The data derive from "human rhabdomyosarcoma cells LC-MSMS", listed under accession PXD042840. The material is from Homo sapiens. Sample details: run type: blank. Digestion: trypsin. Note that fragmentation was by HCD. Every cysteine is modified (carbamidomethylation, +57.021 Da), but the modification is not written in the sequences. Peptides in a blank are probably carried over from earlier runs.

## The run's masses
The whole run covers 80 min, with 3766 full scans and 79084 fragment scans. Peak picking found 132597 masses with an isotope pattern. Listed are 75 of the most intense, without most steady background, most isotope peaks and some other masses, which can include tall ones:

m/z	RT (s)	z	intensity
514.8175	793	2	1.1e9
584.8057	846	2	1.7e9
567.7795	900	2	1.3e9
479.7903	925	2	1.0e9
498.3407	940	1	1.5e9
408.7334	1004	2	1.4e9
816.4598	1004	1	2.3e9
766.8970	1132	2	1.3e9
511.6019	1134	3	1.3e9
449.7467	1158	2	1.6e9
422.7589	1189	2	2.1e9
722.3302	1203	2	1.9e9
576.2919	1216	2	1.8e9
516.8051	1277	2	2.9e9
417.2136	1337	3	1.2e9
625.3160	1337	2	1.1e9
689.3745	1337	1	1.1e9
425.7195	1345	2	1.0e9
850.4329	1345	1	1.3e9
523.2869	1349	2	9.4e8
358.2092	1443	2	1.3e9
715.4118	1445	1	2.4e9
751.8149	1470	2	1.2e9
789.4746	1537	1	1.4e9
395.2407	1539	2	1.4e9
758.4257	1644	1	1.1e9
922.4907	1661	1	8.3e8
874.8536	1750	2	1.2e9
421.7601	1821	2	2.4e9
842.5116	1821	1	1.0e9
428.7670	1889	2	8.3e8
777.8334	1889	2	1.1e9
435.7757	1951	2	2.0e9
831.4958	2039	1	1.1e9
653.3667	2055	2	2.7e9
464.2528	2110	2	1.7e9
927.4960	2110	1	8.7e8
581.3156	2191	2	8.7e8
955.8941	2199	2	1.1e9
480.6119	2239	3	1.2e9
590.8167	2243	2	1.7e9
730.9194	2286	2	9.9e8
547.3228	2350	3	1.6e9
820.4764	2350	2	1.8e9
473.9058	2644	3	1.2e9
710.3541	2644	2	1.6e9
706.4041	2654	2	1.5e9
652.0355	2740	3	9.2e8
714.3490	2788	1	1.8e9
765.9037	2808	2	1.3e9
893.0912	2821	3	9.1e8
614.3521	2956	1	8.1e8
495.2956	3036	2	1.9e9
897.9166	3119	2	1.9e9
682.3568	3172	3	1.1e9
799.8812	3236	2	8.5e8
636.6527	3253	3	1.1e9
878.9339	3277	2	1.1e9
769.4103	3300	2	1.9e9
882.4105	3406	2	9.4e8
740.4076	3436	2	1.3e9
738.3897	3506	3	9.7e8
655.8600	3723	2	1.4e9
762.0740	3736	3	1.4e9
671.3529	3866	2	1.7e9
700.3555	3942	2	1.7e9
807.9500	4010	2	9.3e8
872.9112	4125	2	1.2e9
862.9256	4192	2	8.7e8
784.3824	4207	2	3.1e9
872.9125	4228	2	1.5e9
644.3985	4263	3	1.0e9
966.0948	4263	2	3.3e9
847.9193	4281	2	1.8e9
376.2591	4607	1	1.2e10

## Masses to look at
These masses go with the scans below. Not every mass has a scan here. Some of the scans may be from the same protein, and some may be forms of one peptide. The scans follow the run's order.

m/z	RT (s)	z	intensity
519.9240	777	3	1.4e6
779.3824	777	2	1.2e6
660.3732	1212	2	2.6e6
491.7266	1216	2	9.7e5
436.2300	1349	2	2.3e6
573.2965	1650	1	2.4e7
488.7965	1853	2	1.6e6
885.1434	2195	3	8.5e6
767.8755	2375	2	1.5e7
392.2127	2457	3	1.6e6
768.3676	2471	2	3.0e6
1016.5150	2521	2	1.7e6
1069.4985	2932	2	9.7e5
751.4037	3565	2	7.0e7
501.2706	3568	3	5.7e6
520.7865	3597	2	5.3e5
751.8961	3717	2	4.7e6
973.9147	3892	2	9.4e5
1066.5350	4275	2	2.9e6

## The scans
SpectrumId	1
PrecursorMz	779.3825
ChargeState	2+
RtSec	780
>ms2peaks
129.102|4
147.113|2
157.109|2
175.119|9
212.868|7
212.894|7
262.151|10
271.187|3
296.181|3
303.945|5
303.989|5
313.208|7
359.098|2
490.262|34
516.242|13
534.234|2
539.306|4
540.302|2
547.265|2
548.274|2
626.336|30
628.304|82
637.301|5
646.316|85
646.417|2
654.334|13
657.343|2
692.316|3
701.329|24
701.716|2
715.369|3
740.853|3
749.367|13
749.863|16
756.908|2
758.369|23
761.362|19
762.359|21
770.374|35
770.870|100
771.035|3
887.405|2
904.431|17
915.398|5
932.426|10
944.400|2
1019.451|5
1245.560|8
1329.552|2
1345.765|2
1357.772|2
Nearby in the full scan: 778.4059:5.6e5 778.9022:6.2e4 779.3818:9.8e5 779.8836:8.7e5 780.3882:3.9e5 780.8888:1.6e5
Interpreted peaks:
ion	m/z
y1	175.119
y2	262.151
y5	626.336
y7	904.431
y8	1019.451
y10	1245.560
y11 2+	701.329
b2	313.208
b4	539.306
b5	654.334
b7	932.426
b11 2+	692.316
y1-H2O	157.109
y7-NH3	887.405
b2-NH3	296.181
b5-NH3	637.301
b7-NH3	915.398
p-H2O 2+	770.374
p-NH3 2+	770.870
First choice: RRPEDYDIHNSR
Estimated confidence: secure
From: YTH domain-containing protein 1 (YTHDC1, Q96MU7)

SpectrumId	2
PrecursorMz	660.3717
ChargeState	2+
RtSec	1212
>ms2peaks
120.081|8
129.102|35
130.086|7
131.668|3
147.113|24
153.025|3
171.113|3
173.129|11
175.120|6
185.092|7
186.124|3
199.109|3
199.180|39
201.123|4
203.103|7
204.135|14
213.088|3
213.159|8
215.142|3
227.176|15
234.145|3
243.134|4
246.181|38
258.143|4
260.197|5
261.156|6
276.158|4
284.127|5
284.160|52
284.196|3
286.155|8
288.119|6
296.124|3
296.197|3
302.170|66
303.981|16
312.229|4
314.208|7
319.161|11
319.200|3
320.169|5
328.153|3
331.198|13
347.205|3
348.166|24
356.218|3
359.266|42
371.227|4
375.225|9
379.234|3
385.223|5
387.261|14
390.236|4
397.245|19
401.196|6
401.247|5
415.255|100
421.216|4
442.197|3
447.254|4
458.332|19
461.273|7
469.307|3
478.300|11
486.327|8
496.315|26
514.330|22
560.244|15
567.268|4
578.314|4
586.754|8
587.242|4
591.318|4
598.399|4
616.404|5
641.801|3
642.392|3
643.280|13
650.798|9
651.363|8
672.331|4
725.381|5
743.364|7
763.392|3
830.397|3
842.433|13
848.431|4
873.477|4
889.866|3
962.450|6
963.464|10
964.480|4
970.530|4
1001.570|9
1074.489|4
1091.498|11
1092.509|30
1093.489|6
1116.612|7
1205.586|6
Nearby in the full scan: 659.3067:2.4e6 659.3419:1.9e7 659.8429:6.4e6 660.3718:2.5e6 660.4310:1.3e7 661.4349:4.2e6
Interpreted peaks:
ion	m/z
y1	147.113
y2	204.135
y3	319.161
y4	447.254
b3	421.216
b7	873.477
b8	1001.570
b9	1116.612
y1-H2O	129.102
y1-NH3	130.086
y2-H2O	186.124
b6-NH3	743.364
b10-H2O 2+	578.314
p-H2O 2+	651.363
First choice: TYRPELIKDGK
Estimated confidence: probable
From: D-aminoacyl-tRNA deacylase 1 (DTD1, Q8TEA8)

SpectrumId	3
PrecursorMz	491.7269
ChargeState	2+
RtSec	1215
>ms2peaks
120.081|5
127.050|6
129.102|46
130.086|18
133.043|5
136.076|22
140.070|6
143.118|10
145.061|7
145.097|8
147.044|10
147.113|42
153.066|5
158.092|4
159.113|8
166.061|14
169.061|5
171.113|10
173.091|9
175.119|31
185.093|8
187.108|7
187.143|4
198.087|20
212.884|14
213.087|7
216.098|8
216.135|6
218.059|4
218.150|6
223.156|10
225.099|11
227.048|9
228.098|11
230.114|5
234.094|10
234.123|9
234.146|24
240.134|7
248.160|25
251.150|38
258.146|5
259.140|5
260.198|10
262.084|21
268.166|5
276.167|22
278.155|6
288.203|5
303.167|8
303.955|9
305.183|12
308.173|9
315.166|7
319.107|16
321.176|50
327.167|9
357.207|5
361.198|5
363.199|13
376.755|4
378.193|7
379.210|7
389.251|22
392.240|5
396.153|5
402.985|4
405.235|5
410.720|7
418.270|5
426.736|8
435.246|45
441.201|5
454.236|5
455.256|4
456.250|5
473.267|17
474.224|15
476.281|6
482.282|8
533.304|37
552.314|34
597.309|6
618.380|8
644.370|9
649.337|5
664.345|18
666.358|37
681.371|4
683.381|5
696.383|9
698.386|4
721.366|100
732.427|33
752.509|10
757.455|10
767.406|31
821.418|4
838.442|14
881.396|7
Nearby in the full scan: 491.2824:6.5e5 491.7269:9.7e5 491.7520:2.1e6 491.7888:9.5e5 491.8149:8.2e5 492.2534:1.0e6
Interpreted peaks:
ion	m/z
y1	175.119
y2	276.167
y3	363.199
y4	476.281
y5	533.304
y6	664.345
y7	721.366
y8	881.396
y8 2+	441.201
b2	262.084
b3	319.107
y1-NH3	158.092
y2-NH3	259.140
a2	234.094
internal GIS-H2O	240.134
internal GIS	258.146
imm C(cam)	133.043
First choice: TCGMGISTR
Estimated confidence: secure
From: CCN family member 2 (CCN2, P29279)
Likely co-fragmented peptide: GSATNYITR (2+, m/z 491.75): b2 145.061, b3 216.098, y3 389.251, y4 552.314, y5 666.358, y6 767.406, y7 838.442

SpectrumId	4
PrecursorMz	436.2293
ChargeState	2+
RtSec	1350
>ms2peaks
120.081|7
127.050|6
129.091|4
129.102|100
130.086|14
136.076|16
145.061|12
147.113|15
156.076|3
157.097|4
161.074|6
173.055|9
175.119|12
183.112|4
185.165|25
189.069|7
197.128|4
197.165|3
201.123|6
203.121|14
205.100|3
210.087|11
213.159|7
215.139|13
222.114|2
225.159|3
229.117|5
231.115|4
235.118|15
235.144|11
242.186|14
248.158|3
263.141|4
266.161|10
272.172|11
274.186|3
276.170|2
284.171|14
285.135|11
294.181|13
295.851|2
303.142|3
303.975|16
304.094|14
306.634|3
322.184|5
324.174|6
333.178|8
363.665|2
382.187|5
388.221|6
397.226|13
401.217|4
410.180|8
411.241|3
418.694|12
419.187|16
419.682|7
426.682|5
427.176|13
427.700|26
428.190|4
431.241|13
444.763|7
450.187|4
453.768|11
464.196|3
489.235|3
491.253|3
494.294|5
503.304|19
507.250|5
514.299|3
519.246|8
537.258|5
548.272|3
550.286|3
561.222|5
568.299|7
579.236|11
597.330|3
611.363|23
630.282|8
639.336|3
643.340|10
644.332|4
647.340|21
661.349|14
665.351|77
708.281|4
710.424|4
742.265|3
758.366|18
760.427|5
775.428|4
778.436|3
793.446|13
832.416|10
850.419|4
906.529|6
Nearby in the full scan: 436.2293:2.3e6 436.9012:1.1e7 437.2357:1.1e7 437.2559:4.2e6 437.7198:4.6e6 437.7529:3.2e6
Interpreted peaks:
ion	m/z
y1	175.119
y2	272.172
y3	401.217
y4	514.299
y5	643.340
y6	758.366
b2	229.117
a2	201.123
First choice: IDELEPR
Estimated confidence: probable
From: Neutral alpha-glucosidase AB (GANAB, Q14697)

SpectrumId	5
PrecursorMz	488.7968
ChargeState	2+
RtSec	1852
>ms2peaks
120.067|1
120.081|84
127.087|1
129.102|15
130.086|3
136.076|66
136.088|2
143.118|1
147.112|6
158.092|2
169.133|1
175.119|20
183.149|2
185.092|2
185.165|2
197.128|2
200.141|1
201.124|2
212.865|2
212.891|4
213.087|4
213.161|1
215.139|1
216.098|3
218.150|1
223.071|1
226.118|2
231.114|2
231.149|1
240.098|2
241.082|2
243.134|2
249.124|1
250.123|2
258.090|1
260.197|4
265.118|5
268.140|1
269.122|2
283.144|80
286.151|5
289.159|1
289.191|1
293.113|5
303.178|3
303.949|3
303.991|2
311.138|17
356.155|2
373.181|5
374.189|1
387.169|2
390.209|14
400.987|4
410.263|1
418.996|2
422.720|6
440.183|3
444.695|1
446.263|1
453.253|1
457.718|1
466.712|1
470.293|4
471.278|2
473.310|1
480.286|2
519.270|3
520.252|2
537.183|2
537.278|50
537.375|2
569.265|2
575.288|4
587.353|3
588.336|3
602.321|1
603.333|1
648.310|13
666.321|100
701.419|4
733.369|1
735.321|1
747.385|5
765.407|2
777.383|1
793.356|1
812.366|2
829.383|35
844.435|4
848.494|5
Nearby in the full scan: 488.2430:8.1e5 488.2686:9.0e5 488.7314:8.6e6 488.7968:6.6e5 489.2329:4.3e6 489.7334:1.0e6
Interpreted peaks:
ion	m/z
y1	147.112
y2	218.150
y3	289.191
y5	473.310
y6	588.336
y7	701.419
y8	848.494
y1-H2O	129.102
y1-NH3	130.086
y2-H2O	200.141
y2-NH3	201.124
p-NH3 2+	480.286
imm F	120.081
First choice: KFIDIAAAK
Estimated confidence: secure
From: DnaJ homolog subfamily C member 3 (DNAJC3, Q13217)
Likely co-fragmented peptide: FYEFSQR (2+, m/z 488.73): y1 175.119, y2 303.178, b2 311.138, y3 390.209, b3 440.183, y4 537.278, y5 666.321, y6 829.383

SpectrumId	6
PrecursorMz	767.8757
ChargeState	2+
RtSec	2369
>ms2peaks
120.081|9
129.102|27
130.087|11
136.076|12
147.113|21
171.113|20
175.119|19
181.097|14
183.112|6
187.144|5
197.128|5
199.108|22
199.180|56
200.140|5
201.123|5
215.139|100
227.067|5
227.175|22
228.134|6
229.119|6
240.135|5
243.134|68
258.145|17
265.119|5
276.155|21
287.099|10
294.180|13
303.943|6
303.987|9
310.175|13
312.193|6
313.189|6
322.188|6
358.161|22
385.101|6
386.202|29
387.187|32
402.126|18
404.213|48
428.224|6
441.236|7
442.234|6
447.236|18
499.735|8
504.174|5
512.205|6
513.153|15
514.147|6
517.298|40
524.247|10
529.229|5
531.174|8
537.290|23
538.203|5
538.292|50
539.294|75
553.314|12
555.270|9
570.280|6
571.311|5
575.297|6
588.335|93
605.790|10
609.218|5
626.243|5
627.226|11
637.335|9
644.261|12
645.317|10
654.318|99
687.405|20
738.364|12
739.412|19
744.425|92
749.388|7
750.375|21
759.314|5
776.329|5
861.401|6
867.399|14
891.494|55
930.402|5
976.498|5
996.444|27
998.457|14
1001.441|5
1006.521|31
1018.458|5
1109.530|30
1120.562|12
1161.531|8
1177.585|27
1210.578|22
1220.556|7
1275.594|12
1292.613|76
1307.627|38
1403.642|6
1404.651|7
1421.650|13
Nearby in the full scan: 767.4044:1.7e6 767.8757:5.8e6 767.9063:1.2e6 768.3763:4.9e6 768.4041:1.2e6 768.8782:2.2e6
Interpreted peaks:
ion	m/z
y1	147.113
y2	276.155
y3	404.213
y4	517.298
y5	588.335
y6	687.405
y7	744.425
y8	891.494
y9	1006.521
y10	1120.562
y11	1177.585
y12	1292.613
y13	1421.650
b2	243.134
b3	358.161
b5	529.229
y1-H2O	129.102
y1-NH3	130.087
y2-H2O	258.145
y3-H2O	386.202
y3-NH3	387.187
y5-NH3	571.311
y12-NH3	1275.594
y13-H2O	1403.642
b6-H2O	626.243
b6-NH3	627.226
a2	215.139
internal VA	171.113
internal GVA	228.134
internal DGN	287.099
internal AIQ	313.189
internal DGND	402.126
imm F	120.081
y13-H2O M+1	1404.651
First choice: IEDGNDFGVAIQEK
Estimated confidence: secure
From: Proteasome activator complex subunit 2 (PSME2, Q9UL46)

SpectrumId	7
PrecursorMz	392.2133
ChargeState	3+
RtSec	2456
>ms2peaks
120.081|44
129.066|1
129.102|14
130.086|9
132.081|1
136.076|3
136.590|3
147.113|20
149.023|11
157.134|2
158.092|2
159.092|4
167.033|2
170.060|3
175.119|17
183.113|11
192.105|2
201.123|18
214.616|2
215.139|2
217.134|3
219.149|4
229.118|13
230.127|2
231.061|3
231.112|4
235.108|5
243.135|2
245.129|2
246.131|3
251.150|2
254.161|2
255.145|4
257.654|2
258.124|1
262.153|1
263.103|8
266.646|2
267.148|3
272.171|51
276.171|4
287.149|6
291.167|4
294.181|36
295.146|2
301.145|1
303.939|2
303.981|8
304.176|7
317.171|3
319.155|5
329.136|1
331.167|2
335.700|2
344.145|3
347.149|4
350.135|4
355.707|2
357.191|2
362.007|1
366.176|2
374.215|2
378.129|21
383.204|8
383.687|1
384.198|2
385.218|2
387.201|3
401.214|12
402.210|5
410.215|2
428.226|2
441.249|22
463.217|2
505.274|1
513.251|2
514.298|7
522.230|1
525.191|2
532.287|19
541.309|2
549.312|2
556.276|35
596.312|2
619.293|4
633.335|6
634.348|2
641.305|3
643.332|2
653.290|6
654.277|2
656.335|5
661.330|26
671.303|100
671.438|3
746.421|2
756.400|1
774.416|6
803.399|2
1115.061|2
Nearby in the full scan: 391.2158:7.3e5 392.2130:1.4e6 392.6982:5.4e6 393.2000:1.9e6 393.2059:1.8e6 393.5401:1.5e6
Relative to scan 4, this peptide measures about 303.17 Da heavier. The peaks in common include that scan's y1, y2, y3 and y4. Shifted by that mass: scan 4's b2 to 532.287 (b4 here).
Interpreted peaks:
ion	m/z
y1	175.119
y2	272.171
y2 2+	136.590
y3	401.214
y4	514.298
y4 2+	257.654
b2	304.176
b4	532.287
b4 2+	266.646
b5	661.330
b5 2+	331.167
b6	774.416
y1-NH3	158.092
y2-H2O	254.161
y2-NH3	255.145
y3-H2O	383.204
y3-H2O 2+	192.105
y8-H2O 2+	505.274
b2-NH3	287.149
b6-H2O	756.400
a5	633.335
a6	746.421
internal RID	385.218
imm F	120.081
First choice: FRIDELEPR
Estimated confidence: secure
From: Neutral alpha-glucosidase AB (GANAB, Q14697)

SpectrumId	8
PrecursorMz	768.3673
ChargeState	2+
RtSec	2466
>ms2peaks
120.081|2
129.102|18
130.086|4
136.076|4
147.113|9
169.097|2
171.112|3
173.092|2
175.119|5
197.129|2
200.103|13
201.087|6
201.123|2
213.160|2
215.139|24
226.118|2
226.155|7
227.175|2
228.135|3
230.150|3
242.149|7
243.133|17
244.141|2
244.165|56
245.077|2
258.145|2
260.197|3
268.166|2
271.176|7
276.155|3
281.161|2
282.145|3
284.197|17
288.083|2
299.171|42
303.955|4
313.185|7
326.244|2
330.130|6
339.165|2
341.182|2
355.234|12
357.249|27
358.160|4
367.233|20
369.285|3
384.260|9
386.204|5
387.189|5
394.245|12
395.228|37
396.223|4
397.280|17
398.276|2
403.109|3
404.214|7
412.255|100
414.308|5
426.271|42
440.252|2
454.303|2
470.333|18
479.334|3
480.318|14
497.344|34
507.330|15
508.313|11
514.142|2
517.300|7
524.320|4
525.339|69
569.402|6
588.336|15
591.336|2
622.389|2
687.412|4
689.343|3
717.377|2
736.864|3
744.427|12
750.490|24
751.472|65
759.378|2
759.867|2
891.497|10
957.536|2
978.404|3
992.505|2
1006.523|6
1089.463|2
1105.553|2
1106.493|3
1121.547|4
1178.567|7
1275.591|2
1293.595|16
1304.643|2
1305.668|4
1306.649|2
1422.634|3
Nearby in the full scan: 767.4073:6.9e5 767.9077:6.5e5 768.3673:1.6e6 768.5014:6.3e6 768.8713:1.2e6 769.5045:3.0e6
Against scan 6, this peptide measures about 0.98 Da heavier. The peaks in common include that scan's y2, y3, y4, y5, y6, y7, y8 and y9. Shifted by that mass: that scan's y10 to 1121.547, y11 to 1178.567, y12 to 1293.595, y13 to 1422.634.
Interpreted peaks:
ion	m/z
y1	147.113
y2	276.155
y3	404.214
y4	517.300
y5	588.336
y6	687.412
y7	744.427
y8	891.497
y9	1006.523
y10	1121.547
y11	1178.567
y12	1293.595
y13	1422.634
b2	243.133
b3	358.160
y1-H2O	129.102
y1-NH3	130.086
y2-H2O	258.145
y3-H2O	386.204
y3-NH3	387.189
y12-H2O	1275.591
a2	215.139
imm F	120.081
First choice: IEDGN[Deamidated]DFGVAIQEK
Estimated confidence: secure
From: Proteasome activator complex subunit 2 (PSME2, Q9UL46)

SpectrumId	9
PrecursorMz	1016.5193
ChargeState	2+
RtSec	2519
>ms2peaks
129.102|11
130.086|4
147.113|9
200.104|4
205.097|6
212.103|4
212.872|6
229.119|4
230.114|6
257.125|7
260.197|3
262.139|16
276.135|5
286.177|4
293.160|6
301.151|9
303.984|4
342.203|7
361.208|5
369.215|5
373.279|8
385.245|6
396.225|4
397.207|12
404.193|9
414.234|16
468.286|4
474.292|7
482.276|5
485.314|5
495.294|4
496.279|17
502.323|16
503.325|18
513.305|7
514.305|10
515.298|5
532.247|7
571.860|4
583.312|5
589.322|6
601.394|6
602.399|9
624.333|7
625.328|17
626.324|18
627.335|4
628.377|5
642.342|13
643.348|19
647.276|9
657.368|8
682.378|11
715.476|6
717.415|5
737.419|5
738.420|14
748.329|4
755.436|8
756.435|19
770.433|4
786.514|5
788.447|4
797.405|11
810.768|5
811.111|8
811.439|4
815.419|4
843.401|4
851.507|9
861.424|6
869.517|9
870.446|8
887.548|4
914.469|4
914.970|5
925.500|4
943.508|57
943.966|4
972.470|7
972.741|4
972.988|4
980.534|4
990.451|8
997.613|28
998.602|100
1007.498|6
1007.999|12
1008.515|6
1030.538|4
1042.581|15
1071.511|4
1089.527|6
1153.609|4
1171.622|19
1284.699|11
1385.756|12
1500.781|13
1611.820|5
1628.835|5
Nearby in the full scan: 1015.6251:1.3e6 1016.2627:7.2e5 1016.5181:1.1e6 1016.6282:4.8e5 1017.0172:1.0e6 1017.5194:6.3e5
Interpreted peaks:
ion	m/z
y1	147.113
y2	262.139
y3	361.208
y4	474.292
y5	589.322
y6	717.415
y8	943.508
y9	1042.581
y10	1171.622
y11	1284.699
y12	1385.756
y13	1500.781
y14	1628.835
y16 2+	914.469
b2	205.097
b3	276.135
b4	404.193
b5	532.247
b6	647.276
b7	748.329
b9	990.451
b10	1089.527
y1-H2O	129.102
y1-NH3	130.086
y8-H2O	925.500
y10-H2O	1153.609
y14-NH3	1611.820
y15-NH3 2+	870.446
b8-H2O	843.401
b10-H2O	1071.511
p-H2O 2+	1007.498
p-NH3 2+	1007.999
internal GAQ	257.125
internal IEV	342.203
internal PEKDL	583.312
internal PEKDLV	682.378
y16 2+ M+1	914.970
First choice: FGAQQDTIEVPEKDLVDK
Estimated confidence: secure
From: DNA replication licensing factor MCM2 (MCM2, P49736)

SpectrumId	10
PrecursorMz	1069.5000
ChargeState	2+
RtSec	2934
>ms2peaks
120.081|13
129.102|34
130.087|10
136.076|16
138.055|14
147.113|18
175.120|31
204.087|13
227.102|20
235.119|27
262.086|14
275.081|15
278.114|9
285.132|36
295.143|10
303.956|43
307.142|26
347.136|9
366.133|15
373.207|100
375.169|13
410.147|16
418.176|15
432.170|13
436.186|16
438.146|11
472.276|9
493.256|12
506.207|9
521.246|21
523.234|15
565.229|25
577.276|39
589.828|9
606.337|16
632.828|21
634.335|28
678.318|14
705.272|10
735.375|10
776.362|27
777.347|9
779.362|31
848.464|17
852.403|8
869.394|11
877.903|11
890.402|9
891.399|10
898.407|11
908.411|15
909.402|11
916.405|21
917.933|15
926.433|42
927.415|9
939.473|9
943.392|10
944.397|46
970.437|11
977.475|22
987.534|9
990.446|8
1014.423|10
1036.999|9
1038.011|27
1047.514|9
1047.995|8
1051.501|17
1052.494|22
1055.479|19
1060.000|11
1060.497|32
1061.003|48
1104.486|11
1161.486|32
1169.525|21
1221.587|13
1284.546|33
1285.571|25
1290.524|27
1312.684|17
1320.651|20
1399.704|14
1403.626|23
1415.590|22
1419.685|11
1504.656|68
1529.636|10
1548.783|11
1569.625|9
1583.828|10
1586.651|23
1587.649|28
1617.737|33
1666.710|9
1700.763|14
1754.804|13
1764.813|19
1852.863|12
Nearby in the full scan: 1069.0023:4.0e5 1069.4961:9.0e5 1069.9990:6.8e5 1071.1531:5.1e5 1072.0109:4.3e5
Interpreted peaks:
ion	m/z
y1	175.120
y5	577.276
y8	1014.423
y9	1161.486
y10	1290.524
y11	1403.626
y12	1504.656
y13	1617.737
y14	1754.804
y14 2+	877.903
y15 2+	926.433
b6	521.246
b7	634.335
b8	735.375
b9	848.464
y14-NH3 2+	869.394
y15-NH3 2+	917.933
b17-NH3 2+	908.411
a6	493.256
a7	606.337
p-H2O 2+	1060.497
internal NYP	375.169
internal CNY	438.146
imm F	120.081
imm Y	136.076
p-H2O 2+ M+1	1061.003
First choice: AAGSPHLTLEFCNYPSSMR
Estimated confidence: secure
From: Target of EGR1 protein 1 (TOE1, Q96GM8)

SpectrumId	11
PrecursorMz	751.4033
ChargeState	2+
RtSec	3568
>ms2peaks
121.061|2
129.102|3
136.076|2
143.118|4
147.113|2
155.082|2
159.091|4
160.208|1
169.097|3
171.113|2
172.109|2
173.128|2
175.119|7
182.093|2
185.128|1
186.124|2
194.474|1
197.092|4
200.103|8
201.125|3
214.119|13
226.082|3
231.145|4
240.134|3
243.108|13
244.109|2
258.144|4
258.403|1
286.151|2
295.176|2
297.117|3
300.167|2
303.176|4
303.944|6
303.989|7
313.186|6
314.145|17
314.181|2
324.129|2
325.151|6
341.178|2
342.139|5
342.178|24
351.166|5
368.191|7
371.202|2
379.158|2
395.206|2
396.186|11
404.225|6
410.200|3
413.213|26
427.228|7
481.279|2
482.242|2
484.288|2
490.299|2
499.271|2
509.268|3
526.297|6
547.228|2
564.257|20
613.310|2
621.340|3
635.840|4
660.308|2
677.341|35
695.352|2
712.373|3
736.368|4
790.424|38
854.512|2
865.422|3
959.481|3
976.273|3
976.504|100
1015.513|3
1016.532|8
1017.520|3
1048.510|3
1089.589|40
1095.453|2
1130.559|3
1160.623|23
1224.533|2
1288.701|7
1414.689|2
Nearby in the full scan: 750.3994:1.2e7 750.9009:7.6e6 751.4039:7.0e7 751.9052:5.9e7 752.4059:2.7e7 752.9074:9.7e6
Interpreted peaks:
ion	m/z
y1	175.119
y3	303.176
y4	404.225
y5	564.257
y6	677.341
y7	790.424
y8	976.504
y9	1089.589
y10	1160.623
b2	214.119
b3	342.178
b4	413.213
b5	526.297
b6	712.373
y3-NH3	286.151
y5-NH3	547.228
y6-NH3	660.308
y8-NH3	959.481
y11-H2O 2+	635.840
b2-NH3	197.092
b3-NH3	325.151
b4-H2O	395.206
b4-NH3	396.186
b5-NH3	509.268
b6-NH3	695.352
a2	186.124
a3	314.181
internal QA-CO	172.109
internal AI	185.128
internal QA	200.103
internal NQ	243.108
internal QAI	313.186
internal NQA	314.145
internal NQAI	427.228
internal AIWL	484.288
imm W	159.091
First choice: VNQAIWLLCTGAR
Estimated confidence: secure
From: Small ribosomal subunit protein uS7 (RPS5, P46782)

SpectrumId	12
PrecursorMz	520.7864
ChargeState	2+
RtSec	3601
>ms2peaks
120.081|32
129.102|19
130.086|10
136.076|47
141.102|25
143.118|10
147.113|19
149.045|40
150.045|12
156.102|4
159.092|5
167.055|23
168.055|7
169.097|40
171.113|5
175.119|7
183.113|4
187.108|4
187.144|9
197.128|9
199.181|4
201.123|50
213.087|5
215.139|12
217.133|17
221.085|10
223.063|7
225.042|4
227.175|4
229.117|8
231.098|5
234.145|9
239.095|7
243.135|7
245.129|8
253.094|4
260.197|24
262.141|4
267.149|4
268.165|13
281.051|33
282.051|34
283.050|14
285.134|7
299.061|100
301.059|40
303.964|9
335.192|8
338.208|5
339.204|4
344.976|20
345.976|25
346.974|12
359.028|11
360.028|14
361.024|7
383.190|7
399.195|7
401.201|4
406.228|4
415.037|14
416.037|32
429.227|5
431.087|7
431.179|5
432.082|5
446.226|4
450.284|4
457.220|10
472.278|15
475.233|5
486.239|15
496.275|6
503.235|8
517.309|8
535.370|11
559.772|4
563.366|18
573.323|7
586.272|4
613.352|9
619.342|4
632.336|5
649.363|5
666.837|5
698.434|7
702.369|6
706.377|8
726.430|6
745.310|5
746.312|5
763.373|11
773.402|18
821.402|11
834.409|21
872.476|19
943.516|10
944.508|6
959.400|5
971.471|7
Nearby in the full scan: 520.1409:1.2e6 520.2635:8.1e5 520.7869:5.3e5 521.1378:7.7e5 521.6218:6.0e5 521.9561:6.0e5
Interpreted peaks:
ion	m/z
y1	147.113
y2	260.197
y4	472.278
y5	573.323
y6	702.369
y7	773.402
y8	872.476
y9	943.516
b2	169.097
b3	268.165
b4	339.204
y1-H2O	129.102
y1-NH3	130.086
b8-H2O	763.373
a2	141.102
First choice: PAVAETPDIK
Estimated confidence: secure
From: Small ribosomal subunit protein uS7 (RPS5, P46782)

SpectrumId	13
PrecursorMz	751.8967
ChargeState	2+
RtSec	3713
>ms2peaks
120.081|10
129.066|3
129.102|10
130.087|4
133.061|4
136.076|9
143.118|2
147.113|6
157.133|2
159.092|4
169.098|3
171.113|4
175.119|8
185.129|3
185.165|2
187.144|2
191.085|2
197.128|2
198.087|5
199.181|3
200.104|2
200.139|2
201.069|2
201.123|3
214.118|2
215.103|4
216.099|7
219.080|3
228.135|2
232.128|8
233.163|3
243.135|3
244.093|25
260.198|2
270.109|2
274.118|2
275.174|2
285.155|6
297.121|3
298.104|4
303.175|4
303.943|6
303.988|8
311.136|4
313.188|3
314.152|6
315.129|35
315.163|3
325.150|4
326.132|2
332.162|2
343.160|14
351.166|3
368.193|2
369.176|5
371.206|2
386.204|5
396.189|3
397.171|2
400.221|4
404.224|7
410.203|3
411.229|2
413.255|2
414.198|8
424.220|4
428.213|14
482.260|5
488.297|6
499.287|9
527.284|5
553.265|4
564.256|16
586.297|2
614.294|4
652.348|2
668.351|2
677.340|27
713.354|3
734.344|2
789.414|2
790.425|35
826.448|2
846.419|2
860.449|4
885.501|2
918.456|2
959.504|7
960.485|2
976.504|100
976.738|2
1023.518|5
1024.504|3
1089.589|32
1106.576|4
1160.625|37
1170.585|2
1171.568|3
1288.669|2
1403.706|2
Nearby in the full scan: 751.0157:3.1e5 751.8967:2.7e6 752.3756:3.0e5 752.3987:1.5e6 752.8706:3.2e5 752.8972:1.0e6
Relative to scan 11, this peptide measures about 0.99 Da heavier. Recurring here: that scan's y3, y4, y5, y6, y7, y8, y9 and y10. Moved by the same mass: scan 11's b2 to 215.103, b3 to 343.160, b4 to 414.198, b5 to 527.284, b6 to 713.354.
Interpreted peaks:
ion	m/z
y1	175.119
y3	303.175
y4	404.224
y5	564.256
y6	677.340
y7	790.425
y8	976.504
y9	1089.589
y10	1160.625
y11	1288.669
y12	1403.706
b2	215.103
b3	343.160
b4	414.198
b5	527.284
b6	713.354
b7	826.448
b3-H2O	325.150
b3-NH3	326.132
b4-H2O	396.189
b4-NH3	397.171
a3	315.163
a4	386.204
a5	499.287
internal GA	129.066
internal AI-CO	157.133
internal AI	185.129
internal QA	200.104
internal N[Deamidated]Q-CO	216.099
internal N[Deamidated]Q	244.093
internal QAI	313.188
internal N[Deamidated]QA	315.129
internal AIW	371.206
internal IWL	413.255
internal N[Deamidated]QAI	428.213
imm W	159.092
First choice: VN[Deamidated]QAIWLLCTGAR
Estimated confidence: secure
From: Small ribosomal subunit protein uS7 (RPS5, P46782)

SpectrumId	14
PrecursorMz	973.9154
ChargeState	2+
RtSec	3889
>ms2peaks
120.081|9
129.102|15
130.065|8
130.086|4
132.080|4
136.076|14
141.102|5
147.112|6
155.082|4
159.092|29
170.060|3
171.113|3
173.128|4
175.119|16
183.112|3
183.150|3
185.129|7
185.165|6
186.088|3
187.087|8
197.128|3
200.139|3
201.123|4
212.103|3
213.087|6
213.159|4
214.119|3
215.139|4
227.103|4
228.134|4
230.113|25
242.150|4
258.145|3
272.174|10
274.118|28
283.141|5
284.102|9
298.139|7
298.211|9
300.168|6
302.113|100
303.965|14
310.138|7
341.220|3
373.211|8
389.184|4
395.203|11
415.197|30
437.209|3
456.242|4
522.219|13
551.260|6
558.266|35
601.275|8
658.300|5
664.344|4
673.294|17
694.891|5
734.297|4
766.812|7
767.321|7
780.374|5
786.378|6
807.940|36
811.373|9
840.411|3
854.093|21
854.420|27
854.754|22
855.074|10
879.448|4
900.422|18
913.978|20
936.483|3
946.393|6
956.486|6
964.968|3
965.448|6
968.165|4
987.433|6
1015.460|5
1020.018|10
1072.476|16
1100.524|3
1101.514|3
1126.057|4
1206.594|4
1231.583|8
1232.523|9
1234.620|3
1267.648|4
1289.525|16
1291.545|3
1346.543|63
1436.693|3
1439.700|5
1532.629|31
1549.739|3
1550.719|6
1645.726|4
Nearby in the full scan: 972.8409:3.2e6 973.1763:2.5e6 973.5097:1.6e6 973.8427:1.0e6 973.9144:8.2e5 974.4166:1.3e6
Interpreted peaks:
ion	m/z
y1	175.119
y3	395.203
y4	558.266
y5	673.294
y6	786.378
y7	900.422
y8	1015.460
y9	1072.476
y11	1289.525
y12	1346.543
y13	1532.629
y13 2+	766.812
y14	1645.726
b2	302.113
b3	415.197
b4	601.275
b5	658.300
b2-H2O	284.102
a2	274.118
internal NI-CO	200.139
internal NI	228.134
internal WL-CO	272.174
internal WL	300.168
imm Y	136.076
imm W	159.092
y13 2+ M+1	767.321
First choice: DWLWGGCGDNIDYGYR
Estimated confidence: secure
From: Protein Wnt-5a (WNT5A, P41221)

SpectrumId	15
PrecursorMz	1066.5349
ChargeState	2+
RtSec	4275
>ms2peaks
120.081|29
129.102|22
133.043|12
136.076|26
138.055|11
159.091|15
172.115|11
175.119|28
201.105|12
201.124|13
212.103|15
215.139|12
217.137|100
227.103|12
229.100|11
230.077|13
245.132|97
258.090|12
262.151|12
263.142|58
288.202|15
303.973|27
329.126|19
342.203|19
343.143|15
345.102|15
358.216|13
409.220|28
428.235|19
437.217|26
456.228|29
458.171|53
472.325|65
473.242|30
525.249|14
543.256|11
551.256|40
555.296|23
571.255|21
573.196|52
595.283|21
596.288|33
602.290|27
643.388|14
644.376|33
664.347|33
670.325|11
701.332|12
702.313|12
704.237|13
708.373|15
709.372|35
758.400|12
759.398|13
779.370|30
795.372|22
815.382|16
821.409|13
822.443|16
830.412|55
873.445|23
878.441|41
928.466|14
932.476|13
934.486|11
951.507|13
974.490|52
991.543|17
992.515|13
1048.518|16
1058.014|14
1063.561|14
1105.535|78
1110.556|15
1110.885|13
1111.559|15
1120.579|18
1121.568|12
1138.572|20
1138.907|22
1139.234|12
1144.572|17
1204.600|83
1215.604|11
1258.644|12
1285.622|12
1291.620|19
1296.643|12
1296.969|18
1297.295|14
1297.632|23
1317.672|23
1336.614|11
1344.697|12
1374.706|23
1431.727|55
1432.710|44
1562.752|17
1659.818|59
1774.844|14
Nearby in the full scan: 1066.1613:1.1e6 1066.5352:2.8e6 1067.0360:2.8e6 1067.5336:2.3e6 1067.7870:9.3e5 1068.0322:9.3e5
Interpreted peaks:
ion	m/z
y1	175.119
y2	288.202
y4	472.325
y6	644.376
y7	759.398
y8	873.445
y9	974.490
y10	1105.535
y11	1204.600
y12	1317.672
y13	1374.706
y14	1431.727
y15	1562.752
y16	1659.818
y16 2+	830.412
y17	1774.844
b2	245.132
b3	358.216
b4	473.242
b6	701.332
b8	815.382
b9	928.466
y16-H2O 2+	821.409
a2	217.137
p-NH3 2+	1058.014
internal LLD	342.203
internal PMGG	343.143
internal PMGGI	456.228
internal PMGGIV	555.296
First choice: MLLDPMGGIVMTNDGN[Deamidated]AILR
Estimated confidence: probable
From: T-complex protein 1 subunit gamma (CCT3, P49368)

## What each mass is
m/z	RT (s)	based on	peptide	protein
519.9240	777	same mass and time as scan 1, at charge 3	RRPEDYDIHNSR	YTHDC1
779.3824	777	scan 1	RRPEDYDIHNSR	YTHDC1
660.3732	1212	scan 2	TYRPELIKDGK	DTD1
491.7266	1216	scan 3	TCGMGISTR	CCN2
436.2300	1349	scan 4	IDELEPR	GANAB
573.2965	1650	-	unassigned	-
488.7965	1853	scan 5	KFIDIAAAK	DNAJC3
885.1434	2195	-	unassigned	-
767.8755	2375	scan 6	IEDGNDFGVAIQEK	PSME2
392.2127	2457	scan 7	FRIDELEPR	GANAB
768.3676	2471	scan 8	IEDGN[Deamidated]DFGVAIQEK	PSME2
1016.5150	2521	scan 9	FGAQQDTIEVPEKDLVDK	MCM2
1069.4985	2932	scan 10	AAGSPHLTLEFCNYPSSMR	TOE1
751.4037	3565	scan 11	VNQAIWLLCTGAR	RPS5
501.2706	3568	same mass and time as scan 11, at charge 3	VNQAIWLLCTGAR	RPS5
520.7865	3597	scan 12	PAVAETPDIK	RPS5
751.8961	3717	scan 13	VN[Deamidated]QAIWLLCTGAR	RPS5
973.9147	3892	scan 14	DWLWGGCGDNIDYGYR	WNT5A
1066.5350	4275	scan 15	MLLDPMGGIVMTNDGN[Deamidated]AILR	CCT3

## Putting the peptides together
- Scans 4 and 7: 2 peptides of Neutral alpha-glucosidase AB (GANAB, Q14697). These scans cover residues 101-109 of its 944 residues.
- Scans 11, 12 and 13: 2 peptides of Small ribosomal subunit protein uS7 (RPS5, P46782). These scans cover residues 9-18 and 147-159 of its 204 residues.